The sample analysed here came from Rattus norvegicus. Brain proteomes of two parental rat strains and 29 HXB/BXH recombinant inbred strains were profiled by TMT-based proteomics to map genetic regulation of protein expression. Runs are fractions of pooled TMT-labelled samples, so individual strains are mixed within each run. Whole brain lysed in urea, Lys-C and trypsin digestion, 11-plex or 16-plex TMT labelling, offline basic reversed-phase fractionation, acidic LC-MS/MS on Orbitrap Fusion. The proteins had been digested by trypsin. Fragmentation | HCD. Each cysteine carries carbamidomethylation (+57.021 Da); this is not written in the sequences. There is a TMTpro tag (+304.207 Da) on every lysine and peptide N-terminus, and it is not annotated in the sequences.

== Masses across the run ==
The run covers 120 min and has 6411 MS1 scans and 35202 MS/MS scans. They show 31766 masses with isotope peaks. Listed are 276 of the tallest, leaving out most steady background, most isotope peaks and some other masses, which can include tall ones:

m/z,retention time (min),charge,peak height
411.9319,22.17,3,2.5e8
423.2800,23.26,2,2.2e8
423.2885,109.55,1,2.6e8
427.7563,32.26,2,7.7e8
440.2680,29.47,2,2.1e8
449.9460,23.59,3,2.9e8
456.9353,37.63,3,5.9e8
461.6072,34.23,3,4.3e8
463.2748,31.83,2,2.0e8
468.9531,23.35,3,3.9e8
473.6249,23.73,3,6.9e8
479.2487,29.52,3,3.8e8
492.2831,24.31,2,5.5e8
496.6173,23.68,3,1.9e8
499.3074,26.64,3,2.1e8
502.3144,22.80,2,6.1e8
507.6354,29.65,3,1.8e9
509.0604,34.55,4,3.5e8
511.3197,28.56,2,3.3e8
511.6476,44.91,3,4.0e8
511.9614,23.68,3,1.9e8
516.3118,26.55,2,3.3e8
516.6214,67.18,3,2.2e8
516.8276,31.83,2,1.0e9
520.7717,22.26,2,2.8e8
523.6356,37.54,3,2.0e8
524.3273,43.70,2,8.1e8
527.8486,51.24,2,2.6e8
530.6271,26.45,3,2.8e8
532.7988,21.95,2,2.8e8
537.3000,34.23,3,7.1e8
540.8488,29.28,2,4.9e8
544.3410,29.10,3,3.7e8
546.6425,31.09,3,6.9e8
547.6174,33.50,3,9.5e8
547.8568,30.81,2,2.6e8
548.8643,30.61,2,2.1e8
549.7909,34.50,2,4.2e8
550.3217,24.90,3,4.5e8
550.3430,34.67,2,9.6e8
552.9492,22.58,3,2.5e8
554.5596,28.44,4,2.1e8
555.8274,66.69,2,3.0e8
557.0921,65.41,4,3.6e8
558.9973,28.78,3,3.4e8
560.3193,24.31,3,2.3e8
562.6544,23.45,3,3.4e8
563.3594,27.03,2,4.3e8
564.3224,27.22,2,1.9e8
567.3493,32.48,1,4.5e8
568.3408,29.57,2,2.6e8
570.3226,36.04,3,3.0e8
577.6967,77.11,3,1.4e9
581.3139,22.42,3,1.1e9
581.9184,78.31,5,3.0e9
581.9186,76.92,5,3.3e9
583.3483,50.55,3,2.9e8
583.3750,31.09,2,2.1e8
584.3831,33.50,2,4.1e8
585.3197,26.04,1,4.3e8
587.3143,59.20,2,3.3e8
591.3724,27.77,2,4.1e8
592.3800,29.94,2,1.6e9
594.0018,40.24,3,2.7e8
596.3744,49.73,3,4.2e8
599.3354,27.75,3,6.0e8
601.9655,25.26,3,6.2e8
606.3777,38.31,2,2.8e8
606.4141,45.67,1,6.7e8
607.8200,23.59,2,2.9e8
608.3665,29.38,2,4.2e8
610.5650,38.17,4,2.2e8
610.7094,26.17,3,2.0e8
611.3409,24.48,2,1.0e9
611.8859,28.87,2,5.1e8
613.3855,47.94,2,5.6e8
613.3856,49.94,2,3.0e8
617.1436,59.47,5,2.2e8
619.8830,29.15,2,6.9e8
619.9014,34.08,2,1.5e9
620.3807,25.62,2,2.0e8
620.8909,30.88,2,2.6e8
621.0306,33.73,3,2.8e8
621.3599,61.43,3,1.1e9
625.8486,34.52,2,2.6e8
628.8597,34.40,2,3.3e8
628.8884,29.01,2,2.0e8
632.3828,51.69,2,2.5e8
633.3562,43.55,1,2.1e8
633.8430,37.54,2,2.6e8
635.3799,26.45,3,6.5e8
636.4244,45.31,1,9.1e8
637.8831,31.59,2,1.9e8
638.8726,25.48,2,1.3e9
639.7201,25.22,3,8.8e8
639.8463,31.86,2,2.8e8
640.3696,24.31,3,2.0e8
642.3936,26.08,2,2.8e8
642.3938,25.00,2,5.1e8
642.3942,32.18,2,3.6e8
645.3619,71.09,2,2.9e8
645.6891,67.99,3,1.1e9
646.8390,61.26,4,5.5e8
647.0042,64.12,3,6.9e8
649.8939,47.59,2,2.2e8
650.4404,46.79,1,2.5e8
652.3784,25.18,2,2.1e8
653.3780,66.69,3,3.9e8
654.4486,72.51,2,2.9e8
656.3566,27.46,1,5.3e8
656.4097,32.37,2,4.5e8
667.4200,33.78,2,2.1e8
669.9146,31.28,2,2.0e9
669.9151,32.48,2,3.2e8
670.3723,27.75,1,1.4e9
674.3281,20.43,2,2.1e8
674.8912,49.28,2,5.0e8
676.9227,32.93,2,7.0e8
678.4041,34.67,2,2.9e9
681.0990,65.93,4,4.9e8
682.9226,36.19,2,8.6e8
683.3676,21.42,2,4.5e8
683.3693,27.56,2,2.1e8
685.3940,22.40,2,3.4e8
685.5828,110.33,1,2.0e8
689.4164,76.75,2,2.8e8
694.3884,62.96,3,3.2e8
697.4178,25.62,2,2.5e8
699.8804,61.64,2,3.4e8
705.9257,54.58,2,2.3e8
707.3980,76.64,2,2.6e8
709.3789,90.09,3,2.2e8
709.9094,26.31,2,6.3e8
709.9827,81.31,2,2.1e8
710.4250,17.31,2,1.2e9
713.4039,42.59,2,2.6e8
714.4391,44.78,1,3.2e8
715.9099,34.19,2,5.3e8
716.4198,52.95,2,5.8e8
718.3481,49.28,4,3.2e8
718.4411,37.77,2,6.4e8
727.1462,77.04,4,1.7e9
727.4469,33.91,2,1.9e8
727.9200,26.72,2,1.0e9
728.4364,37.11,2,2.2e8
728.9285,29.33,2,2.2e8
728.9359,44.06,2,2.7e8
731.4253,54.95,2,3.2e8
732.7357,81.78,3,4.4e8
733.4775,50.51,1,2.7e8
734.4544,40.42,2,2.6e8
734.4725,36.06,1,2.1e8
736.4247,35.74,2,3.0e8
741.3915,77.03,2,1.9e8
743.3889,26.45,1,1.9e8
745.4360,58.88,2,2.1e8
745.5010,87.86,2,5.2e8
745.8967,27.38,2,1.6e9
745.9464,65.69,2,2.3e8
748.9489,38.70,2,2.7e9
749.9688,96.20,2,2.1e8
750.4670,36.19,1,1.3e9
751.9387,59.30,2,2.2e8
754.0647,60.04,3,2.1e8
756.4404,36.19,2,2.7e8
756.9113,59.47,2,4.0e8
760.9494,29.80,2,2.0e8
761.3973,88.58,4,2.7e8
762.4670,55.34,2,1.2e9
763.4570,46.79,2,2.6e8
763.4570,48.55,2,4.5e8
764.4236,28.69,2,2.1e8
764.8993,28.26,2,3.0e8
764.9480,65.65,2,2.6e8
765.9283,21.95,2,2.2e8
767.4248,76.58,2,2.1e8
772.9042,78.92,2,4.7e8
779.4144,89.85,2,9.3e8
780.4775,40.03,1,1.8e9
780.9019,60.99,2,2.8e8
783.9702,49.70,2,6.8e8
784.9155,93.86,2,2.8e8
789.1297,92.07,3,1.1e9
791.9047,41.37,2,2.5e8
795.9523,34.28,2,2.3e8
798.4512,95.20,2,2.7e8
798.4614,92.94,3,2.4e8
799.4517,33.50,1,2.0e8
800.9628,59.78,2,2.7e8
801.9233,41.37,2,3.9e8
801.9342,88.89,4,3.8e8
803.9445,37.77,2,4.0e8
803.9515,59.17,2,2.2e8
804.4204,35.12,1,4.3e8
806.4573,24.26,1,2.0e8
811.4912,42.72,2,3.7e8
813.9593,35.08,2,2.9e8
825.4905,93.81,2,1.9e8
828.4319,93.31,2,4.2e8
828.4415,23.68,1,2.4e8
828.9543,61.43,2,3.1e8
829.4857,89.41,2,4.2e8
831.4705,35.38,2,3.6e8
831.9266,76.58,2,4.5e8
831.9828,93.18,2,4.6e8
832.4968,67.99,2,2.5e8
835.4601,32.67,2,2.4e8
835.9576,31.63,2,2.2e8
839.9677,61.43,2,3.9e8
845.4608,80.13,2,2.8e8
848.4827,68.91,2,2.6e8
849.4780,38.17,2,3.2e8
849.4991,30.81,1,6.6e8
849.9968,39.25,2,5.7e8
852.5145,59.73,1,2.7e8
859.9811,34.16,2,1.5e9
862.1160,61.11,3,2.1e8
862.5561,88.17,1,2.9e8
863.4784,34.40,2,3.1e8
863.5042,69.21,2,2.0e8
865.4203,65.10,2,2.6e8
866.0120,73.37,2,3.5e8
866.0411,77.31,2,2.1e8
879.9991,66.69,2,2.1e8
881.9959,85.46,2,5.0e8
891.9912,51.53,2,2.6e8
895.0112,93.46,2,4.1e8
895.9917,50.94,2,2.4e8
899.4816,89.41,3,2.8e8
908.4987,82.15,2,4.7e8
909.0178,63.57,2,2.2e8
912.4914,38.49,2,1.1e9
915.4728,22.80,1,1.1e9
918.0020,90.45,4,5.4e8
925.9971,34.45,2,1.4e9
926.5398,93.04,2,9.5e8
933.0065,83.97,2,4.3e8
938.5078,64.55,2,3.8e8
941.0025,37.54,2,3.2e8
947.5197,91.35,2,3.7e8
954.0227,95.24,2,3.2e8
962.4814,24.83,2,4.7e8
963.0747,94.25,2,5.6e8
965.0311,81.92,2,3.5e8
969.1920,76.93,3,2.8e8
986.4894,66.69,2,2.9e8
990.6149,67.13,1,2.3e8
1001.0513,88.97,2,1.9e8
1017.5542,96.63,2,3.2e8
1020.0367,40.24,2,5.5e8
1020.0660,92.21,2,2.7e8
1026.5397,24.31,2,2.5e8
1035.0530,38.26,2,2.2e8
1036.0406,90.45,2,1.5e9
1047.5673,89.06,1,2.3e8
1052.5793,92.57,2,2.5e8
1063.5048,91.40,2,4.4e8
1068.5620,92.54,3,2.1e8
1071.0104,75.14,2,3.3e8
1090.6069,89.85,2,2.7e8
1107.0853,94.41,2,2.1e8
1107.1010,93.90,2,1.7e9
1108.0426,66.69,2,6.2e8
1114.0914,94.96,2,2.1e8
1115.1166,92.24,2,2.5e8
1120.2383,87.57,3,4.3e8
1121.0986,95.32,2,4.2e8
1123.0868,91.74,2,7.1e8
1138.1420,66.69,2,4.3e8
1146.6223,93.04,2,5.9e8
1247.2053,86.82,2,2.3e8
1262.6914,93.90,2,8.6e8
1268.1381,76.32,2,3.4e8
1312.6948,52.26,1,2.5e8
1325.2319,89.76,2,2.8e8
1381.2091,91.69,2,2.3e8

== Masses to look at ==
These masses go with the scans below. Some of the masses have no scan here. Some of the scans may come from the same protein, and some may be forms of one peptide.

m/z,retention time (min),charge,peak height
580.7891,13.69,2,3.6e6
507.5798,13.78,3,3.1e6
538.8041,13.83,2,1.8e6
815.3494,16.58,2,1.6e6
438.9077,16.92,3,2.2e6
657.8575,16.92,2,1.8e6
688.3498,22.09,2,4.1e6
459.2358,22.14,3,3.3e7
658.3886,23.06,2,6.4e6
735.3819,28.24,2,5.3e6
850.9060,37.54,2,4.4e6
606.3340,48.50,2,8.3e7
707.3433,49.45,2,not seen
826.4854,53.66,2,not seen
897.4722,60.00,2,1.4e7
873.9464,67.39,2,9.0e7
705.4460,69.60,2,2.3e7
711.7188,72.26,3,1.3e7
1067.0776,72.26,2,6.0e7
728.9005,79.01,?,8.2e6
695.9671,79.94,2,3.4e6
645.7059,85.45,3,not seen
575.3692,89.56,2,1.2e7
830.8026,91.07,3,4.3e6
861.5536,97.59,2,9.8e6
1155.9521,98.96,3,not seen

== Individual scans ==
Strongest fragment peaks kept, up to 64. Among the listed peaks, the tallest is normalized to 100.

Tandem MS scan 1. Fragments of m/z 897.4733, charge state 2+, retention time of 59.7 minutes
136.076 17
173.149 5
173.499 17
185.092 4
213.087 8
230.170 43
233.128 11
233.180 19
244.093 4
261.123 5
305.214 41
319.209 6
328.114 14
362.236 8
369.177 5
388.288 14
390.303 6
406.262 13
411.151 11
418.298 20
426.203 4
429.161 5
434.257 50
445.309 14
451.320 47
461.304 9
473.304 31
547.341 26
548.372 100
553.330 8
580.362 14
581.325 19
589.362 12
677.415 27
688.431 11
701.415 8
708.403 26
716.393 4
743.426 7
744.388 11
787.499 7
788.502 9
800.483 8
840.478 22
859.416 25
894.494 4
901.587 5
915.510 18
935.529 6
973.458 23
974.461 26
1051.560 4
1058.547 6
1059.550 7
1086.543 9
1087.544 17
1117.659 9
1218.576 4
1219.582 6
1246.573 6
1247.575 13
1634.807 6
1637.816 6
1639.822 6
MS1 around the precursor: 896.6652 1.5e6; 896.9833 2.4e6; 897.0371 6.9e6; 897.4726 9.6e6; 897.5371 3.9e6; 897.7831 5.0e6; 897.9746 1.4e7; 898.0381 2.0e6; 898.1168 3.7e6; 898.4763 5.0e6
Peak labels: y1 +K at 451.32, y2 +P at 548.37, y3 +C at 708.40, y5 +NL at 935.53, b1 +E at 434.26, b2 +F at 581.33, b3 +Y at 744.39, b4 +D at 859.42, b5 +N at 973.46, b6 +L at 1086.54, b7 +C at 1246.57, a1 at 406.26, a2 at 553.33, a3 at 716.39, a6 at 1058.55, a7 at 1218.58, Y immonium at 136.08, tag ion at 305.21, b5 isotope at 974.46, a6 isotope at 1059.55, a7 isotope at 1219.58
Peptide call: EFYDNLCPK (confident, 99%)
Source protein: Active breakpoint cluster region-related protein (Abr, A0A0G2JTR4)

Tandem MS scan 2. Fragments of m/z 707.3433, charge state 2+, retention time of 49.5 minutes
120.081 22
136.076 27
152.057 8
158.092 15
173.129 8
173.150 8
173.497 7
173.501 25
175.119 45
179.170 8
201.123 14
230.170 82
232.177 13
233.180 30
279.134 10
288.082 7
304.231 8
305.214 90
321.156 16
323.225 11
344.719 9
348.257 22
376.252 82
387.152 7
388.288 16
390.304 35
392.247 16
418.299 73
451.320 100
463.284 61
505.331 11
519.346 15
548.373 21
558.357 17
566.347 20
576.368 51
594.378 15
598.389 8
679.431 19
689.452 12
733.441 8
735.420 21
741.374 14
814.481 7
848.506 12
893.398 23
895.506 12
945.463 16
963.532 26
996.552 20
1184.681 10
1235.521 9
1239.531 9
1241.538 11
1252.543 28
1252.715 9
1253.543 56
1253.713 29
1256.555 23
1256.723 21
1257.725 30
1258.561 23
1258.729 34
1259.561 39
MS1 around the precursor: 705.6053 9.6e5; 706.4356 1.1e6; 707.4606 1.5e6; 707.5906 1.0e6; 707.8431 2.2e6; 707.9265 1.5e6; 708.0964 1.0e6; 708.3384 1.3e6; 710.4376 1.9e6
Peak labels: y1 +R at 175.12, y7 at 893.40, b1 +S at 392.25, b4 +EGY at 741.37, b6 +FG at 945.46, y1-NH3 at 158.09, y2-NH3 at 321.16, F immonium at 120.08, Y immonium at 136.08, tag ion at 305.21
Peptide call: SEGYFGMYR (fairly confident, 90%)
Source protein: Mitochondrial glutamate carrier 1 (Slc25a22, A0A0G2K5L2)

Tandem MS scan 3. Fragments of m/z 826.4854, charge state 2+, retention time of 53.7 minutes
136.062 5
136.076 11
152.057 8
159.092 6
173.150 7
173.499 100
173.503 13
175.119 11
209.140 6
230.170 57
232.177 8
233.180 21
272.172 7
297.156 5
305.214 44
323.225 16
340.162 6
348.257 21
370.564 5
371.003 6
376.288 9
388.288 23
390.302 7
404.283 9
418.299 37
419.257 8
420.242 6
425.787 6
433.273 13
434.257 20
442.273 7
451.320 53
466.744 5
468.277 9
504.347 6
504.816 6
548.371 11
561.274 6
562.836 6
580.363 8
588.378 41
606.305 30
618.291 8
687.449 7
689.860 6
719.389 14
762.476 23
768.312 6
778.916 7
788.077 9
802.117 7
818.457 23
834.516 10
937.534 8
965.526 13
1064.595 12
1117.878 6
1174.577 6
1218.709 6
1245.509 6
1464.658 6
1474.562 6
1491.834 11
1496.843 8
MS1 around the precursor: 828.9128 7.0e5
Peak labels: y1 +K at 451.32, y2 +H at 588.38, y3 +V at 687.45, y4 +F at 834.52, y8 at 1218.71, b1 +E at 434.26, b3 +GD at 606.31, b4 +I at 719.39, b5 +V at 818.46, b6 +F at 965.53, b7 +V at 1064.60, a6 at 937.53, tag ion at 305.21
Peptide call: EGDIVFVHK (confident, 99%)
Source protein: E3 ubiquitin-protein ligase SH3RF1 (Sh3rf1, Q71F54)

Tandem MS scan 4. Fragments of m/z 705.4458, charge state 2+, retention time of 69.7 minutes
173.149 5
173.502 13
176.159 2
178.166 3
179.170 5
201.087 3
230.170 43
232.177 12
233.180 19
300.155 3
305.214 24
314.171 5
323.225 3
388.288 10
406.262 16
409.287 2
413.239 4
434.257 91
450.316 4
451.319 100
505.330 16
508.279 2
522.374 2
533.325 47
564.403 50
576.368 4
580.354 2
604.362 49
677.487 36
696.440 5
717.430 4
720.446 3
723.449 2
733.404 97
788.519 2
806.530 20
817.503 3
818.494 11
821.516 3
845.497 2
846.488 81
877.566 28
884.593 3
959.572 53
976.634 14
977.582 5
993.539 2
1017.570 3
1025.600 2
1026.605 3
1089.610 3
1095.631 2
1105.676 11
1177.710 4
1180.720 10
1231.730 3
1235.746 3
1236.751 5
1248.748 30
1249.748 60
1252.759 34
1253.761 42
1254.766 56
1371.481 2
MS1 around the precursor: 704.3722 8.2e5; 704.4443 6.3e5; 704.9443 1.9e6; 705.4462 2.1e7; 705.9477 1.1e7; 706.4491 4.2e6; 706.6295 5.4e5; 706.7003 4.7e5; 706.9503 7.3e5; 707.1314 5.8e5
Peak labels: y1 +K at 451.32, y2 +L at 564.40, y3 +L at 677.49, y4 +E at 806.53, y5 +A at 877.57, y6 +V at 976.63, b1 +E at 434.26, b2 +V at 533.33, b3 +A at 604.36, b4 +E at 733.40, b5 +L at 846.49, b6 +L at 959.57, y4-H2O at 788.52, a1 at 406.26, a2 at 505.33, a3 at 576.37, a5 at 818.49, prec-H2O++ at 696.44, internal-AE at 201.09, internal-VAE at 300.16, internal-AEL at 314.17, internal-VAEL at 413.24, tag ion at 305.21
Peptide call: EVAELLK (confident, 99%)
Source protein: Fatty acid synthase (Fasn, P12785)

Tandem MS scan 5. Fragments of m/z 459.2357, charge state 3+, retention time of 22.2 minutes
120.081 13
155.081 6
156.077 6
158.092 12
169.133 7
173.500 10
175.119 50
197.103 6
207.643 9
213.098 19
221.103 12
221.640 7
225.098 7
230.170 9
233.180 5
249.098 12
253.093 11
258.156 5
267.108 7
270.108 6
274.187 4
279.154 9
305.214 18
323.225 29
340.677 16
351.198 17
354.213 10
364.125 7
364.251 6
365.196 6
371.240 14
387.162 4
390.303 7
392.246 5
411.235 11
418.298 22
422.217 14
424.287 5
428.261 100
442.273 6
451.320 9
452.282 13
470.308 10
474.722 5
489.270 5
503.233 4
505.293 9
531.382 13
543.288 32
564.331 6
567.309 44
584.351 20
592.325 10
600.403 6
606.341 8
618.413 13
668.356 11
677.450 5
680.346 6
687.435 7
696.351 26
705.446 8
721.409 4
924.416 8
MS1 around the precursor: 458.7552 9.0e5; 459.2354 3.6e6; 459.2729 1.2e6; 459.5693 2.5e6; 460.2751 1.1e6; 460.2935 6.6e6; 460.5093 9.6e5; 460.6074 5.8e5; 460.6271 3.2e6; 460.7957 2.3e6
Peak labels: y1 +R at 175.12, y2 +V at 274.19, y3 +P at 371.24, y4 +G at 428.26, y5 +D at 543.29, y6 +H at 680.35, y6++ at 340.68, y8 +DE at 924.42, b1 +F at 452.28, b2 +D at 567.31, b3 +E at 696.35, b5++ +HD at 474.72, b6++ +G at 503.23, y1-NH3 at 158.09, y3-NH3 at 354.21, y4-NH3 at 411.24, a1 at 424.29, a3 at 668.36, internal-GP at 155.08, internal-HD-CO at 225.10, internal-EH-H2O at 249.10, internal-HD at 253.09, internal-EH at 267.11, internal-DGP at 270.11, F immonium at 120.08, tag ion at 305.21
Peptide call: FDEHDGPVR (confident, 99%)
Source protein: Coatomer subunit alpha (Copa, G3V6T1)

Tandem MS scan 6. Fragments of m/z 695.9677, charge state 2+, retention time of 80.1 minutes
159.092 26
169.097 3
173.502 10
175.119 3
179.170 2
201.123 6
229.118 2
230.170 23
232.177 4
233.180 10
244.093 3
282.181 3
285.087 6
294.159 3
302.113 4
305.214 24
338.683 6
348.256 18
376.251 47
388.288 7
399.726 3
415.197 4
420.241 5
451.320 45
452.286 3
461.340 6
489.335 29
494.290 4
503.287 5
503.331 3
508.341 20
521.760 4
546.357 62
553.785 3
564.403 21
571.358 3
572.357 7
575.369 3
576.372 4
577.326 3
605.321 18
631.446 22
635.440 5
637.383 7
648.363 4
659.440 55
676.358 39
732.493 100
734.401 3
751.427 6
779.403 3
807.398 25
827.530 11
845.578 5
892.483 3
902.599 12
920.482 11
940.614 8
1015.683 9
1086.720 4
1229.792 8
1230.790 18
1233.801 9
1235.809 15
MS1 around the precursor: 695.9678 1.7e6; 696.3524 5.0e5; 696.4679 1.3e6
Peak labels: y1 +K at 451.32, y2 +L at 564.40, y3 +A at 635.44, y4 +P at 732.49, y5 +L at 845.58, y6 +G at 902.60, y7 +L at 1015.68, y7++ at 508.34, b1 +A at 376.25, b2 +L at 489.34, b3 +G at 546.36, b4 +L at 659.44, b6 +PA at 827.53, b7 +L at 940.61, a1 at 348.26, a2 at 461.34, a4 at 631.45, internal-PA at 169.10, internal-LPA at 282.18, tag ion at 305.21
Peptide call: ALGLPALK (leaning, 70%) / ALLGPALK (doubtful, 5%)
Probably mixed in: DGQAMLWDLNEGK, 3+, precursor 695.70. Ions: b3 at 605.32, y3 at 637.38, b4 at 676.36, y4 at 751.43, b5 at 807.40, b6 at 920.48

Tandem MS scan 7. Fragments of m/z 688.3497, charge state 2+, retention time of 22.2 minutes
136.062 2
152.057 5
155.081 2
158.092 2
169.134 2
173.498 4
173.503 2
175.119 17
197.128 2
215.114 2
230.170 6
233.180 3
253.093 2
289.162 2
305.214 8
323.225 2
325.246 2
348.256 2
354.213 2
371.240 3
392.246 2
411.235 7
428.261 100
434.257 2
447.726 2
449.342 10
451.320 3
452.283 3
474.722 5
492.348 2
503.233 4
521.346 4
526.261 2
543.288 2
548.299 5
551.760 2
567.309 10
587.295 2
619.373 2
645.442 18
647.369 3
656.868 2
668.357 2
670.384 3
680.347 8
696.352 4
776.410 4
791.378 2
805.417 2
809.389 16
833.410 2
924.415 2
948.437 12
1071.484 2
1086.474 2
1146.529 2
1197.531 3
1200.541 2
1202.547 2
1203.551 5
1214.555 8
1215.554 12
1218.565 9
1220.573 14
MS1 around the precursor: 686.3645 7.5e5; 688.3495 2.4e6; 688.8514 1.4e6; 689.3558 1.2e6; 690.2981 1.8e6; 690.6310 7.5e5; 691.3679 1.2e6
The same neutral mass as scan 5, at another charge and at about the same time. Shared peaks include that scan's b5++, b6++, y1, y3, y4, y5, y6 and y8.
Peak labels: y1 +R at 175.12, y3 +PV at 371.24, y4 +G at 428.26, y5 +D at 543.29, y6 +H at 680.35, y7 +E at 809.39, y8 +D at 924.42, b1 +F at 452.28, b2 +D at 567.31, b3 +E at 696.35, b4 +H at 833.41, b5 +D at 948.44, b5++ at 474.72, b6++ +G at 503.23, b7++ +P at 551.76, y1-NH3 at 158.09, y3-NH3 at 354.21, y4-NH3 at 411.24, y5-NH3 at 526.26, y7-H2O at 791.38, a3 at 668.36, a4 at 805.42, internal-GP at 155.08, internal-PV-CO at 169.13, internal-PV at 197.13, internal-HD at 253.09, tag ion at 305.21
Peptide call: FDEHDGPVR (confident, 99%)
Source protein: Coatomer subunit alpha (Copa, G3V6T1)

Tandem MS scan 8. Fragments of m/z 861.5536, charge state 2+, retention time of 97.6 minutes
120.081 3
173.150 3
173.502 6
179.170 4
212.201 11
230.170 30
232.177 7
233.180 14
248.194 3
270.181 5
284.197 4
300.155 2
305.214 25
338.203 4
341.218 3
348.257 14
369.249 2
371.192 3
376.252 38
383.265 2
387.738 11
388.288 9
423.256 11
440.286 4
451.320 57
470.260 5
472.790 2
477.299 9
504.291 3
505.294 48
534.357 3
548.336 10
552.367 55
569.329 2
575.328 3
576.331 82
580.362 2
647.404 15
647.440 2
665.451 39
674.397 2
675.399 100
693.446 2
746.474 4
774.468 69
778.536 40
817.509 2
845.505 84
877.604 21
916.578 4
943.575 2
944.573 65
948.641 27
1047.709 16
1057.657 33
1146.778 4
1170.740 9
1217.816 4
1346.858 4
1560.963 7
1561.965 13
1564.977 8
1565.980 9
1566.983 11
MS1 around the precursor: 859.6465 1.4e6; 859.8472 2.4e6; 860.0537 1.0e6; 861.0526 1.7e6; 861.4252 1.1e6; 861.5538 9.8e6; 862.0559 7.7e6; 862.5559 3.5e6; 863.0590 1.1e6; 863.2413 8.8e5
Peak labels: y1 +K at 451.32, y2 +T at 552.37, y3 +L at 665.45, y4 +L at 778.54, y5 +V at 877.60, y6 +A at 948.64, y7 +V at 1047.71, y8 +V at 1146.78, y9 +A at 1217.82, y10 +E at 1346.86, b1 +A at 376.25, b2 +E at 505.29, b3 +A at 576.33, b4 +V at 675.40, b5 +V at 774.47, b6 +A at 845.51, b7 +V at 944.57, b8 +L at 1057.66, b9 +L at 1170.74, y2-H2O at 534.36, y3-H2O at 647.44, a1 at 348.26, a2 at 477.30, a3 at 548.34, a4 at 647.40, a5 at 746.47, a6 at 817.51, a7 at 916.58, internal-AVV at 270.18, internal-AVL at 284.20, internal-EAV at 300.16, internal-AVVA at 341.22, internal-VVAV at 369.25, internal-VAVL at 383.27, tag ion at 305.21
Peptide call: AEAVVAVLLTK (confident, 99%)
Source protein: Fatty acid synthase (Fasn, P12785)

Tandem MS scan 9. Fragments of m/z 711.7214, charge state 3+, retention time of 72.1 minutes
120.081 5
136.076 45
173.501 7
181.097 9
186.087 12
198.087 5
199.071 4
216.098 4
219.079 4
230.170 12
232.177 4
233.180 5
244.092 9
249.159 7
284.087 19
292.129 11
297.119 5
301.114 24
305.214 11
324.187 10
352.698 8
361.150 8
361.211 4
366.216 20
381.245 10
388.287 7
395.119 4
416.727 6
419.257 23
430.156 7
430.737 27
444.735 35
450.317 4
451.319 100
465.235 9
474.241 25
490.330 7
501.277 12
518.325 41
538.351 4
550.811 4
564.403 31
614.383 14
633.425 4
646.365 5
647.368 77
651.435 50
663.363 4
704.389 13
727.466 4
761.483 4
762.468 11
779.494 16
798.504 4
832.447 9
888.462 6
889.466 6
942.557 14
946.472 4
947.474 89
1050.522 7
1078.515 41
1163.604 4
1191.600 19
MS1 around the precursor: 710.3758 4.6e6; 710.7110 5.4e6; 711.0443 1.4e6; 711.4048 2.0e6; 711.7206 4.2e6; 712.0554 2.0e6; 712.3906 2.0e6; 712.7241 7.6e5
Peak labels: y1 +K at 451.32, y2 +L at 564.40, y3 +S at 651.44, y4 +Q at 779.49, y5 +Y at 942.56, b1 +N at 419.26, b2 +V at 518.33, b3 +E at 647.37, b4 +G at 704.39, b5 +Q at 832.45, b6 +D at 947.47, b7 +M at 1078.52, b8 +L at 1191.60, y3-H2O at 633.43, y4-H2O at 761.48, y4-NH3 at 762.47, y4-H2O++ at 381.25, a2 at 490.33, a7 at 1050.52, a8 at 1163.60, internal-GQ at 186.09, internal-QS-H2O at 198.09, internal-QS at 216.10, internal-QD at 244.09, internal-YQ at 292.13, internal-GQD at 301.11, internal-EGQD at 430.16, Y immonium at 136.08, tag ion at 305.21
Peptide call: NVEGQDMLYQSLK (confident, 99%)
Source protein: AP-2 complex subunit beta (Ap2b1, P62944)

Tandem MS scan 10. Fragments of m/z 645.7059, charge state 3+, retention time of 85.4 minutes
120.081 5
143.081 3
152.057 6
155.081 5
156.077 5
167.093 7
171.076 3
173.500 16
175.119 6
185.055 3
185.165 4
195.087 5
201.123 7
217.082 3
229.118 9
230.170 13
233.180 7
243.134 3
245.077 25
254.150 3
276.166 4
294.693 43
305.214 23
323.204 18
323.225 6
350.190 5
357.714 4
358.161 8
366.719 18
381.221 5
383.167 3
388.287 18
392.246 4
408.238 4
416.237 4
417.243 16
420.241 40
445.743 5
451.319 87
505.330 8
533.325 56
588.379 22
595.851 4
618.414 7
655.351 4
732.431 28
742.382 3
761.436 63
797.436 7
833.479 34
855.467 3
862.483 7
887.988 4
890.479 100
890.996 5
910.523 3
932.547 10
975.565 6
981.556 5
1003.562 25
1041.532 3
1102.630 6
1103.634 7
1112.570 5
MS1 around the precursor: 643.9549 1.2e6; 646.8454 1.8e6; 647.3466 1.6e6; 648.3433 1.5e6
Peak labels: y1 +K at 451.32, y2 +H at 588.38, y2++ at 294.69, y3++ +G at 323.20, y4 +S at 732.43, y4++ at 366.72, y5 +T at 833.48, y5++ at 417.24, y6 +V at 932.55, b1 +D at 420.24, b2 +I at 533.33, b4 +ID at 761.44, b5 +E at 890.48, b6 +L at 1003.56, b7 +V at 1102.63, y4-H2O++ at 357.71, y5-H2O++ at 408.24, a1 at 392.25, a2 at 505.33, a3 at 618.41, a5 at 862.48, a6 at 975.57, internal-GH-CO at 167.09, internal-GH at 195.09, internal-VT at 201.12, internal-DE-CO at 217.08, internal-ID at 229.12, internal-EL at 243.13, internal-DE at 245.08, internal-IDE at 358.16, internal-TSGH at 383.17, tag ion at 305.21, b7 isotope at 1103.63
Peptide call: DIIDELVTSGHK (confident, 99%)
Source protein: Dystonin (Dst, A0ABK0LDQ5)

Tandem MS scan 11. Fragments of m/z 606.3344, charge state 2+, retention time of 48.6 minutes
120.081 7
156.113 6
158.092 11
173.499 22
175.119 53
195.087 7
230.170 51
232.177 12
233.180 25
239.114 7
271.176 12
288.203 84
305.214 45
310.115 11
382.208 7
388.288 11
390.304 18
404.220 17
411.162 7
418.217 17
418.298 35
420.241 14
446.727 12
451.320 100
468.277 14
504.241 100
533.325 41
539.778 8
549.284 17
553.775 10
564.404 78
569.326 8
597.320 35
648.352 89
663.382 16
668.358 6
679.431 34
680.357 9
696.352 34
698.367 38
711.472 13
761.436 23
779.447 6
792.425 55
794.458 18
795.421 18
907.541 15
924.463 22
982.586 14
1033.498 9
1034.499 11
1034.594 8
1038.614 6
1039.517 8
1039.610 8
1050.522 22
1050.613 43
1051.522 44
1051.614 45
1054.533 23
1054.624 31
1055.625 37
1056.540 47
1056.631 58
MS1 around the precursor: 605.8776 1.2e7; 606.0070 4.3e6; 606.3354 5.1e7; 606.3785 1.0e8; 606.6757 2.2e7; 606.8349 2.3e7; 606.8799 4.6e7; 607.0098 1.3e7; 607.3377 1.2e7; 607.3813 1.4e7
Peak labels: y1 +R at 175.12, y2 +L at 288.20, y5 +FVE at 663.38, y6 +E at 792.43, b1 +D at 420.24, b2 +E at 549.28, b3 +F at 696.35, b4 +V at 795.42, b5 +E at 924.46, y1-NH3 at 158.09, y2-NH3 at 271.18, a3 at 668.36, F immonium at 120.08, tag ion at 305.21
Peptide call: DEFVELR (confident, 99%)
Source protein: Dual specificity calcium/calmodulin-dependent 3',5'-cyclic nucleotide phosphodiesterase 1B (Pde1b, Q01066)

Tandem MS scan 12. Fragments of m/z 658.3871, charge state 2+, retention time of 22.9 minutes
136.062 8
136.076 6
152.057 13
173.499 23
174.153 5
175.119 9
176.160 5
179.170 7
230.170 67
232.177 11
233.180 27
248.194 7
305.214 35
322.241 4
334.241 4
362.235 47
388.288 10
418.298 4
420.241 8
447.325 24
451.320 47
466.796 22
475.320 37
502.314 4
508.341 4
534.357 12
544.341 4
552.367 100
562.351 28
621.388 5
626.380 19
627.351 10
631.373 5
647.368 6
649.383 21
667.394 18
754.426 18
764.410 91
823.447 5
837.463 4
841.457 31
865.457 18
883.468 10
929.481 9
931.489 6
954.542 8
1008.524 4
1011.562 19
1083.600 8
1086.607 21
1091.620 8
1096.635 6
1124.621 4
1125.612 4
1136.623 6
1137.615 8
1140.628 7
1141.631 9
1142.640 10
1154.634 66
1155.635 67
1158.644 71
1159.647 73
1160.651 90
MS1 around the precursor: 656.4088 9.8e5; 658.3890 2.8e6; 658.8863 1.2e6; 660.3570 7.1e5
Peak labels: y1 +K at 451.32, y2 +T at 552.37, y3 +D at 667.39, y4 +S at 754.43, y5 +S at 841.46, y6 +L at 954.54, b1 +G at 362.24, b2 +L at 475.32, b3 +S at 562.35, b4 +S at 649.38, b5 +D at 764.41, b6 +T at 865.46, y5-H2O at 823.45, b3-H2O at 544.34, b4-H2O at 631.37, a1 at 334.24, a2 at 447.33, a3 at 534.36, a4 at 621.39, a6 at 837.46, tag ion at 305.21
Peptide call: GLSSDTK (fairly confident, 90%)

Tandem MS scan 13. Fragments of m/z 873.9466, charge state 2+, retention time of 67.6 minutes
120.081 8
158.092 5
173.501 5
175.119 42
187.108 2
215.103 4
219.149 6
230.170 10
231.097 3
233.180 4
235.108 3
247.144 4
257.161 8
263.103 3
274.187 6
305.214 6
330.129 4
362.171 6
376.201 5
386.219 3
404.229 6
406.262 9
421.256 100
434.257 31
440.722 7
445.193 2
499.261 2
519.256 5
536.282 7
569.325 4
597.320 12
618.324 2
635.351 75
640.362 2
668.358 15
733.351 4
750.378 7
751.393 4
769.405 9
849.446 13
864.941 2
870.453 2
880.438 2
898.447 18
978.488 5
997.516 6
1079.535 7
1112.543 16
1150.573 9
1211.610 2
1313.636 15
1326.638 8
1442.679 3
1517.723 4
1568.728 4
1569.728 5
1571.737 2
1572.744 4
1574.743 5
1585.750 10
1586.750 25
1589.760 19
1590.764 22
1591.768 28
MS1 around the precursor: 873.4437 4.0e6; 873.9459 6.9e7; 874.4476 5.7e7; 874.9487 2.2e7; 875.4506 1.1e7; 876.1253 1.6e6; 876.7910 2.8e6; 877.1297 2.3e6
Peak labels: y1 +R at 175.12, y2 +V at 274.19, y3 +F at 421.26, y4 +D at 536.28, y5 +V at 635.35, y6 +D at 750.38, y7 +V at 849.45, y8 +E at 978.49, y9 +T at 1079.54, y10 +A at 1150.57, y11 +Y at 1313.64, b1 +E at 434.26, b2 +Y at 597.32, b3 +A at 668.36, b4 +T at 769.41, b5 +E at 898.45, b6 +V at 997.52, b7 +D at 1112.54, b8 +V at 1211.61, b9 +D at 1326.64, y1-NH3 at 158.09, y2-NH3 at 257.16, y3-NH3 at 404.23, y4-NH3 at 519.26, y5-NH3 at 618.32, y6-NH3 at 733.35, b4-H2O at 751.39, b5-H2O at 880.44, a1 at 406.26, a2 at 569.33, a3 at 640.36, a5 at 870.45, prec-H2O++ at 864.94, internal-VD-CO at 187.11, internal-VD at 215.10, internal-FV-CO at 219.15, internal-TE at 231.10, internal-YA at 235.11, internal-FV at 247.14, internal-DF at 263.10, internal-DVD at 330.13, internal-VDF at 362.17, internal-TEVD at 445.19, F immonium at 120.08, tag ion at 305.21
Peptide call: EYATEVDVDFVR (confident, 99%)
Source protein: AP-2 complex subunit beta (Ap2b1, P62944) (or a close relative)

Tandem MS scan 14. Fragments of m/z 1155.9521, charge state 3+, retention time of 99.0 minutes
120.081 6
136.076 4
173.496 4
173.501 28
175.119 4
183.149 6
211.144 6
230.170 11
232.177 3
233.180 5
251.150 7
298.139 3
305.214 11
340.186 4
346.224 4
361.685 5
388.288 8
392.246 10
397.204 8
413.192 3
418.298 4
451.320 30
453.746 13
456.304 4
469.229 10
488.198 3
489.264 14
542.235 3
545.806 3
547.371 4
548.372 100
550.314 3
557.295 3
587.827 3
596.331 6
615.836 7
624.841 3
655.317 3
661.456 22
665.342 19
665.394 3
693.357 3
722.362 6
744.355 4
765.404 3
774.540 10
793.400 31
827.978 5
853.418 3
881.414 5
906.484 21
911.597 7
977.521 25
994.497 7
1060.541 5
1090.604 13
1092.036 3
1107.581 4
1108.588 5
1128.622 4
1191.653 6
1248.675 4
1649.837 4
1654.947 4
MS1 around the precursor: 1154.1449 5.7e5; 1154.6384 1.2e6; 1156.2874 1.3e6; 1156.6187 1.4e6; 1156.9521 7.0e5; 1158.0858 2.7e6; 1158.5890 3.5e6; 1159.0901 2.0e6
Peak labels: y1 +K at 451.32, y2 +P at 548.37, y3 +L at 661.46, y4 +L at 774.54, y5 +H at 911.60, y5++ at 456.30, y11 at 1654.95, y11++ at 827.98, b1 +S at 392.25, b3 +GT at 550.31, b4 +D at 665.34, b5 +G at 722.36, b6 +A at 793.40, b7 +I at 906.48, b8 +A at 977.52, b9 +L at 1090.60, b10 +T at 1191.65, b11 +G at 1248.68, a6 at 765.40, internal-PL-CO at 183.15, internal-PL at 211.14, internal-HL at 251.15, internal-PLE at 340.19, internal-FQH at 413.19, internal-PLEE at 469.23, internal-EFQH at 542.24, internal-PLEEFQ at 744.36, F immonium at 120.08, Y immonium at 136.08, tag ion at 305.21
Peptide call: SGTDGAIALTGVDDAYPLEEFQHLLPK (confident, 99%)
Source protein: Xaa-Pro aminopeptidase 3 (Xpnpep3, B5DEQ3)

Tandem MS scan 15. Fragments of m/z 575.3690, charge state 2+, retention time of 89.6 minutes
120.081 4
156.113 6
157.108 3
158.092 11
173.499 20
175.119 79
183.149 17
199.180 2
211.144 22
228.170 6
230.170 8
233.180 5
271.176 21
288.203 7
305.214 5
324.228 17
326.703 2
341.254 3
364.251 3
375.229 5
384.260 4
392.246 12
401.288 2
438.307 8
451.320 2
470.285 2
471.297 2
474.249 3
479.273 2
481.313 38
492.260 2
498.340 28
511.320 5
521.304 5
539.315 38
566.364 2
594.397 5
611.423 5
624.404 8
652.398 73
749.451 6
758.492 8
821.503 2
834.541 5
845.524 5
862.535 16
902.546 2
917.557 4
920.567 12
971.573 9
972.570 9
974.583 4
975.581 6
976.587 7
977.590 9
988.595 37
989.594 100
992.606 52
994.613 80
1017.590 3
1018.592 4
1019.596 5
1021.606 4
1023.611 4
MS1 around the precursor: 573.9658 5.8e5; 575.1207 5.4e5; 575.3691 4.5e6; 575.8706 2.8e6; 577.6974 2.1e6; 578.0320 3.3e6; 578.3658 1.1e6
Peak labels: y1 +R at 175.12, y2 +L at 288.20, y3 +L at 401.29, y4 +P at 498.34, y5 +L at 611.42, y6 +F at 758.49, b1 +S at 392.25, b2 +F at 539.32, b3 +L at 652.40, b4 +P at 749.45, b5 +L at 862.54, y1-H2O at 157.11, y1-NH3 at 158.09, y2-NH3 at 271.18, y3-NH3 at 384.26, y4-NH3 at 481.31, y5-NH3 at 594.40, b2-H2O at 521.30, a1 at 364.25, a2 at 511.32, a3 at 624.40, a5 at 834.54, prec-H2O++ at 566.36, internal-LP-CO at 183.15, internal-LP at 211.14, internal-LPL at 324.23, internal-FLPL at 471.30, F immonium at 120.08, tag ion at 305.21
Peptide call: SFLPLLR (confident, 99%)
Source protein: D-beta-hydroxybutyrate dehydrogenase, mitochondrial (Bdh1, P29147)

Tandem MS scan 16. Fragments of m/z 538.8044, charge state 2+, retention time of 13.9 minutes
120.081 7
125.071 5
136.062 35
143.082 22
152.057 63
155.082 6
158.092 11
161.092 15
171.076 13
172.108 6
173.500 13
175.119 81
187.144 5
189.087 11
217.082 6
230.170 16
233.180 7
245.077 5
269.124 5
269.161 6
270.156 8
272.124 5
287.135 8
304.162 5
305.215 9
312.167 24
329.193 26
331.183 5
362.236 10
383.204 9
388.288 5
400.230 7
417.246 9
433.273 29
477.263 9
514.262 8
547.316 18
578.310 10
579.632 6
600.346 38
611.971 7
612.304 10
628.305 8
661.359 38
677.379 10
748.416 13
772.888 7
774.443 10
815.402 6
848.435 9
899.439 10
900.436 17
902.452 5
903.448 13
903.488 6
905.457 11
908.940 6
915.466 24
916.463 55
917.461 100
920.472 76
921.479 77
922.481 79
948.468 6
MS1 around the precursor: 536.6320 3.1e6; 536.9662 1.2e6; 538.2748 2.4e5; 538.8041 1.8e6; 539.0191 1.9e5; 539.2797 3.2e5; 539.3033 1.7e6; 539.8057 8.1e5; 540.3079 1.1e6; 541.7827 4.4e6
Peak labels: y1 +R at 175.12, y3 +PG at 329.19, y4 +A at 400.23, y6 +TV at 600.35, b1 +G at 362.24, b2 +D at 477.26, b3 +T at 578.31, b4 +V at 677.38, b5 +A at 748.42, y1-NH3 at 158.09, y3-NH3 at 312.17, y4-NH3 at 383.20, tag ion at 305.22
Peptide call: GDTVAPGR (confident, 99%)
Source protein: Laminin subunit alpha-5 (Lama5, F1MAN8)

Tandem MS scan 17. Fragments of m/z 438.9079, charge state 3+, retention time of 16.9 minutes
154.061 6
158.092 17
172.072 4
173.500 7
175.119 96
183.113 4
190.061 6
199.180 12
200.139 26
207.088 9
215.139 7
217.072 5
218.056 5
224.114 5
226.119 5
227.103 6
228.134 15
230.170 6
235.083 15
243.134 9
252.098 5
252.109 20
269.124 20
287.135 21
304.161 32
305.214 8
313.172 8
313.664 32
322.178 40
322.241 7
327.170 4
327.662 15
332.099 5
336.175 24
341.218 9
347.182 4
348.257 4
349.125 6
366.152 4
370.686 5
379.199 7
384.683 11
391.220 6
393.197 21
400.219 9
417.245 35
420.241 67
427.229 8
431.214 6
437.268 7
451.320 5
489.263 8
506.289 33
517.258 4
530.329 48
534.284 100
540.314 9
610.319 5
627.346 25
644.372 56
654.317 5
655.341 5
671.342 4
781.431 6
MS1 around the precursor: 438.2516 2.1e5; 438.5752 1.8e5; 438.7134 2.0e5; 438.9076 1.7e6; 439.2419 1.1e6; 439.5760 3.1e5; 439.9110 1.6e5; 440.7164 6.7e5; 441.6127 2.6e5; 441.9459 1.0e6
Peak labels: y1 +R at 175.12, y2 +E at 304.16, y3 +I at 417.25, y4 +L at 530.33, y5 +N at 644.37, y6 +H at 781.43, y6++ at 391.22, b1 +D at 420.24, b2 +N at 534.28, b3 +H at 671.34, b3++ at 336.18, b4++ +N at 393.20, y1-NH3 at 158.09, y2-NH3 at 287.14, y3-NH3 at 400.22, y5-NH3 at 627.35, b2-NH3 at 517.26, b3-NH3 at 654.32, b3-H2O++ at 327.17, b3-NH3++ at 327.66, b4-NH3++ at 384.68, internal-NL-CO at 200.14, internal-IE-CO at 215.14, internal-NH-CO at 224.11, internal-NL at 228.13, internal-IE at 243.13, internal-NH at 252.11, internal-NLI at 341.22, internal-NHN at 366.15, tag ion at 305.21
Peptide call: DNHNLIER (confident, 99%)
Source protein: Transcription factor EC (Tfec, Q63302) (or a close relative)

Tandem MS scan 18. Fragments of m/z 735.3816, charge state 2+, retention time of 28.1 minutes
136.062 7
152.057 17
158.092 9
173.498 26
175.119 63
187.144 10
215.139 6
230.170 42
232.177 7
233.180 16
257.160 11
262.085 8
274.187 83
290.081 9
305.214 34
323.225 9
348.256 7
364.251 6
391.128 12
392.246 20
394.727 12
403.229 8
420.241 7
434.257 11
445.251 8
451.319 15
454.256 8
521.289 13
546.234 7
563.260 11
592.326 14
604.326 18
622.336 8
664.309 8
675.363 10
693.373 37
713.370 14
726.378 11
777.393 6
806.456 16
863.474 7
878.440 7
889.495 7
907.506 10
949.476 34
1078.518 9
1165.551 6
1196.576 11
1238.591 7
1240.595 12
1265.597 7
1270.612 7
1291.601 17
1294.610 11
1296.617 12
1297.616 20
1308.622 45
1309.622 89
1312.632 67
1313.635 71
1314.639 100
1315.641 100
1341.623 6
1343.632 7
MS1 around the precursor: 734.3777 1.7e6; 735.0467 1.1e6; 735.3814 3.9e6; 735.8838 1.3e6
Peak labels: y1 +R at 175.12, y2 +V at 274.19, y3 +E at 403.23, y4 +C at 563.26, y5 +T at 664.31, y6 +L at 777.39, y7 +T at 878.44, y8 +A at 949.48, y9 +E at 1078.52, b1 +S at 392.25, b2 +E at 521.29, b3 +A at 592.33, b4 +T at 693.37, b5 +L at 806.46, b6 +T at 907.51, b8 +CE at 1196.58, y1-NH3 at 158.09, y2-NH3 at 257.16, y4-NH3 at 546.23, b4-H2O at 675.36, b6-H2O at 889.50, a1 at 364.25, prec-H2O++ at 726.38, internal-TCE at 391.13, tag ion at 305.21
Peptide call: SEATLTCEVR (confident, 99%)
Source protein: Nectin cell adhesion molecule 2 (Nectin2, Q5FVC5)

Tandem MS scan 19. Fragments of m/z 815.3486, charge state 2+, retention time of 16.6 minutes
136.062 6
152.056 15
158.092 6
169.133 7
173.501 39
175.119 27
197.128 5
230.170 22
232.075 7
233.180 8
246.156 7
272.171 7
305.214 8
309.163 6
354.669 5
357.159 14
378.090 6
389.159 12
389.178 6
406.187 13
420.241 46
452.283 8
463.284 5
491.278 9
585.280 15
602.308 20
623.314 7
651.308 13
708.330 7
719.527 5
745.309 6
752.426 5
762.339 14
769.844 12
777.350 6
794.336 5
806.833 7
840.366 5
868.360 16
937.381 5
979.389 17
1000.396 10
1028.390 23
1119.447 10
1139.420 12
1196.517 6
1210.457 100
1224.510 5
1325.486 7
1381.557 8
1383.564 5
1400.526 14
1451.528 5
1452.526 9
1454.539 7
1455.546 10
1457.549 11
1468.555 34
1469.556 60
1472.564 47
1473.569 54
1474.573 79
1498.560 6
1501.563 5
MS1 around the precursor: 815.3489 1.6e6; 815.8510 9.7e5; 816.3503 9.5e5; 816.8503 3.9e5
Peak labels: y1 +R at 175.12, y2 +A at 246.16, y3 +C at 406.19, y5 +PV at 602.31, y6 +C at 762.34, y8 +GC at 979.39, y9 +C at 1139.42, y10 +A at 1210.46, b1 +D at 420.24, b2 +A at 491.28, b3 +C at 651.31, b4 +G at 708.33, b5 +C at 868.36, b6 +C at 1028.39, b8 +PV at 1224.51, y1-NH3 at 158.09, y3-NH3 at 389.16, y5-NH3 at 585.28, y6-NH3 at 745.31, a2 at 463.28, a3 at 623.31, a5 at 840.37, a6 at 1000.40, a8 at 1196.52, prec-NH3++ at 806.83, internal-CPV at 357.16, internal-CGC at 378.09, tag ion at 305.21
Peptide call: DACGCCPVCAR (confident, 99%)
Source protein: Insulin-like growth factor binding protein 7 (Igfbp7, F1M9B2)

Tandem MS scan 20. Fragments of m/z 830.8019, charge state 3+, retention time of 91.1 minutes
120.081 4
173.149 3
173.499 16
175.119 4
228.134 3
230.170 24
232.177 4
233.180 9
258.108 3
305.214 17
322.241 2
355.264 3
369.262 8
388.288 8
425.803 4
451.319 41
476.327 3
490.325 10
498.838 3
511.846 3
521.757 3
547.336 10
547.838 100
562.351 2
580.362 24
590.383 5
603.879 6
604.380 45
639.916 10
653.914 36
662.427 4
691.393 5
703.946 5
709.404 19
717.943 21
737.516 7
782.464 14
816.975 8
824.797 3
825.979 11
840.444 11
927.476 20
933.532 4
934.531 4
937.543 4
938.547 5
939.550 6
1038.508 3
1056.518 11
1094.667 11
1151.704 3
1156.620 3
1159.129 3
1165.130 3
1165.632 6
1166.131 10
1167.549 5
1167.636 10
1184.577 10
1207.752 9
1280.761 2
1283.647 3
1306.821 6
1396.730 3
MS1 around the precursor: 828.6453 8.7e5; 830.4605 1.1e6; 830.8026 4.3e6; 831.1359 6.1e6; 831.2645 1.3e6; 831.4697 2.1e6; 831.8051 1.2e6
Peak labels: y1 +K at 451.32, y2 +E at 580.36, y3 +E at 709.40, y4 +M at 840.44, y5 +S at 927.48, y6 +E at 1056.52, y7 +Q at 1184.58, y8 +V at 1283.65, y9 +L at 1396.73, b1 +K at 737.52, b1++ at 369.26, b2++ +L at 425.80, b3++ +E at 490.33, b4 +D at 1094.67, b4++ at 547.84, b5 +L at 1207.75, b5++ at 604.38, b6 +V at 1306.82, b6++ at 653.91, b7++ +Q at 717.94, b8++ +E at 782.46, b9++ +S at 825.98, y2-H2O at 562.35, y3-H2O at 691.39, y6-H2O at 1038.51, y7-NH3 at 1167.55, b9-H2O++ at 816.98, prec-H2O+++ at 824.80, internal-VQ at 228.13, internal-QE at 258.11, tag ion at 305.21
Peptide call: KLEDLVQESMEEK (confident, 99%)
Source protein: Dystonin (Dst, A0ABK0LDQ5)

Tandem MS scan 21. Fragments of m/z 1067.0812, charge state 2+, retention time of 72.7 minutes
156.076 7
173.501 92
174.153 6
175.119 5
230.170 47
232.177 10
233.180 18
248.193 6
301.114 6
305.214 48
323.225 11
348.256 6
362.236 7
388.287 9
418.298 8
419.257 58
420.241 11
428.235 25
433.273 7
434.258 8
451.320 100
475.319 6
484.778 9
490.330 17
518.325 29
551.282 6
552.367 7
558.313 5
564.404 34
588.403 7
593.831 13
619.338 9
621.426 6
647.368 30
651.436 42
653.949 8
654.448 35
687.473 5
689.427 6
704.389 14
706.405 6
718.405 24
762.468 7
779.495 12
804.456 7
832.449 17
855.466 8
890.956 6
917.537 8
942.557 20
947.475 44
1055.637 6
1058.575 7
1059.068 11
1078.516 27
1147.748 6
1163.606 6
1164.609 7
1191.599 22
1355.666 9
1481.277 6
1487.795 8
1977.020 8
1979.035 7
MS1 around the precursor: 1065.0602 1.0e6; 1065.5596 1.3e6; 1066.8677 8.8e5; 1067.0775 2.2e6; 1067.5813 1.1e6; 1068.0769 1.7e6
The same neutral mass as scan 9, at another charge. Shared peaks include scan 9's b6, b7, b8, y1, y2, y3, y4 and y5.
Peak labels: y1 +K at 451.32, y2 +L at 564.40, y3 +S at 651.44, y4 +Q at 779.50, y5 +Y at 942.56, y6 +L at 1055.64, b1 +N at 419.26, b2 +V at 518.33, b3 +E at 647.37, b4 +G at 704.39, b5 +Q at 832.45, b6 +D at 947.48, b7 +M at 1078.52, b8 +L at 1191.60, y4-NH3 at 762.47, a2 at 490.33, a5 at 804.46, a8 at 1163.61, prec-NH3++ at 1058.58, internal-GQD at 301.11, tag ion at 305.21, prec-NH3++ isotope at 1059.07, a8 isotope at 1164.61
Peptide call: NVEGQDMLYQSLK (confident, 99%)
Source protein: AP-2 complex subunit beta (Ap2b1, P62944)

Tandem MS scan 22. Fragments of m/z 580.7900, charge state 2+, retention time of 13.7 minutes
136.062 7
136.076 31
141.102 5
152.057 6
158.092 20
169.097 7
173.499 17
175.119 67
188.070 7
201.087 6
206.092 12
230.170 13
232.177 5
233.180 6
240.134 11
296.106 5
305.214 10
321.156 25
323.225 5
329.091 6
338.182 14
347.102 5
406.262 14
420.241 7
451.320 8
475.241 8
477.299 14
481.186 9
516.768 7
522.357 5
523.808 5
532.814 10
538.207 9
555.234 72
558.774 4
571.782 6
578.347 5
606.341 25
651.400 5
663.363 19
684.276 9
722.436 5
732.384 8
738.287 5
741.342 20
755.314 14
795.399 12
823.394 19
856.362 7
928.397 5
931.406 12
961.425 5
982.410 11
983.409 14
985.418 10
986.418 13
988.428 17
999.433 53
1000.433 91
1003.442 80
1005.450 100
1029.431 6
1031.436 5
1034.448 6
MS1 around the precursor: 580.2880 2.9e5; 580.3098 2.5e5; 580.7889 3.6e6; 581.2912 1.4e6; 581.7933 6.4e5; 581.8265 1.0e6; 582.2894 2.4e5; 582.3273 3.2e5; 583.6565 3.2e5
Peak labels: y1 +R at 175.12, y2 +Y at 338.18, y4 +GC at 555.23, y5 +E at 684.28, y6 +A at 755.31, b1 +T at 406.26, b2 +A at 477.30, b3 +E at 606.34, b4 +G at 663.36, b5 +C at 823.39, y1-NH3 at 158.09, y2-NH3 at 321.16, y3-NH3 at 481.19, y4-NH3 at 538.21, y6-NH3 at 738.29, a3 at 578.35, a5 at 795.40, prec-H2O++ at 571.78, internal-EGC-H2O at 329.09, internal-EGC at 347.10, Y immonium at 136.08, tag ion at 305.21
Peptide call: TAEGCYR (confident, 99%)
Source protein: Non-lysosomal glucosylceramidase (Gba2, Q5M868)

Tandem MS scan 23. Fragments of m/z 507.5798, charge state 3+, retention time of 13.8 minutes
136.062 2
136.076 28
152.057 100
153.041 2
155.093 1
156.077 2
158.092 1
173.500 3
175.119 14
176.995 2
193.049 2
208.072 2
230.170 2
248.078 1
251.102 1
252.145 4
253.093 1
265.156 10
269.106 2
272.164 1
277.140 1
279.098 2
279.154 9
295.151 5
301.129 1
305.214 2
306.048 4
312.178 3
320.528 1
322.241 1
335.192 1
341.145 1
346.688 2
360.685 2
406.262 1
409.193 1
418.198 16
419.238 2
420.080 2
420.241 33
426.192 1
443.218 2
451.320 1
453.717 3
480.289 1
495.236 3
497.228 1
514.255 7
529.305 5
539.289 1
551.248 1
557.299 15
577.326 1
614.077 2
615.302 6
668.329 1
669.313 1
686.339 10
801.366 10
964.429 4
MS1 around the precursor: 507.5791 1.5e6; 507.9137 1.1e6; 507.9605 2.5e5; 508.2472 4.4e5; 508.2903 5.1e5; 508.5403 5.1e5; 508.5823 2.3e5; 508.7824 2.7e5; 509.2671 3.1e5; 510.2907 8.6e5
Peak labels: y1 +R at 175.12, y2 +H at 312.18, y3 +M at 443.22, y4 +A at 514.26, y5 +T at 615.30, y6 +A at 686.34, y7 +D at 801.37, y8 +Y at 964.43, y9++ +H at 551.25, b1 +D at 420.24, b2 +H at 557.30, b2++ at 279.15, b3++ +Y at 360.69, b4++ +D at 418.20, b5++ +A at 453.72, y1-NH3 at 158.09, y2-NH3 at 295.15, y3-NH3 at 426.19, y4-NH3 at 497.23, y6-H2O at 668.33, y6-NH3 at 669.31, b2-H2O at 539.29, b4-H2O++ at 409.19, b6-H2O++ at 495.24, a2 at 529.31, internal-YD-CO at 251.10, internal-MH at 269.11, internal-YD at 279.10, internal-HY at 301.13, Y immonium at 136.08, tag ion at 305.21
Peptide call: DHYDATAMHR (confident, 99%)
Source protein: 26S proteasome non-ATPase regulatory subunit 10 (Psmd10, A0A8I5ZXW8)

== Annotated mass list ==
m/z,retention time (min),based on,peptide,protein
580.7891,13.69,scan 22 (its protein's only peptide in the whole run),TAEGCYR,Gba2 (rests on one peptide)
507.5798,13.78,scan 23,DHYDATAMHR,Psmd10
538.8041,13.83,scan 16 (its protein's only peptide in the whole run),GDTVAPGR,Lama5 (rests on one peptide)
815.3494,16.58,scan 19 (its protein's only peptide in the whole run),DACGCCPVCAR,Igfbp7 (rests on one peptide)
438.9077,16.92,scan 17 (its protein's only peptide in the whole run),DNHNLIER,Tfec (or a close relative) (rests on one peptide)
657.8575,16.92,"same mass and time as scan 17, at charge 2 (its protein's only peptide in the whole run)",DNHNLIER,Tfec (or a close relative) (rests on one peptide)
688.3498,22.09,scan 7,FDEHDGPVR,Copa
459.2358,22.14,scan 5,FDEHDGPVR,Copa
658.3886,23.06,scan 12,GLSSDTK,-
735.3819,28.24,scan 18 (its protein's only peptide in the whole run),SEATLTCEVR,Nectin2 (rests on one peptide)
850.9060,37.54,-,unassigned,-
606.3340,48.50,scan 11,DEFVELR,Pde1b
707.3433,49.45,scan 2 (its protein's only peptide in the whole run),SEGYFGMYR,Slc25a22 (rests on one peptide)
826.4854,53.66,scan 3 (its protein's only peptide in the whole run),EGDIVFVHK,Sh3rf1 (rests on one peptide)
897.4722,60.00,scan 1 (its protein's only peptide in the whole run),EFYDNLCPK,Abr (rests on one peptide)
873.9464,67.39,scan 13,EYATEVDVDFVR,Ap2b1 (or a close relative)
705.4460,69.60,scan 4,EVAELLK,Fasn
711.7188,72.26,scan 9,NVEGQDMLYQSLK,Ap2b1
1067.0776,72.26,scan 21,NVEGQDMLYQSLK,Ap2b1
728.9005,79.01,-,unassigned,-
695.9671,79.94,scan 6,ALGLPALK (uncertain),-
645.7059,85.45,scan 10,DIIDELVTSGHK,Dst
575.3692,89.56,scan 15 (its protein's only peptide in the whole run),SFLPLLR,Bdh1 (rests on one peptide)
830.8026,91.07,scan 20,KLEDLVQESMEEK,Dst
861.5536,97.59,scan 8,AEAVVAVLLTK,Fasn
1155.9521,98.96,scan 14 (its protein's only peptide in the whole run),SGTDGAIALTGVDDAYPLEEFQHLLPK,Xpnpep3 (rests on one peptide)

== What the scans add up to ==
- Scans 4 and 8: 2 peptides of Fatty acid synthase (Fasn, P12785). These scans cover residues 225-235 and 1803-1809 of its 2505 residues.
- Scans 9, 13 and 21: 2 peptides of AP-2 complex subunit beta (Ap2b1, P62944). These scans cover residues 360-371 and 880-892 of its 937 residues. 1 of the peptides could also come from a close relative.
- Scans 10 and 20: 2 peptides of Dystonin (Dst, A0ABK0LDQ5). These scans cover residues 1020-1032 and 5977-5988 of its 7678 residues.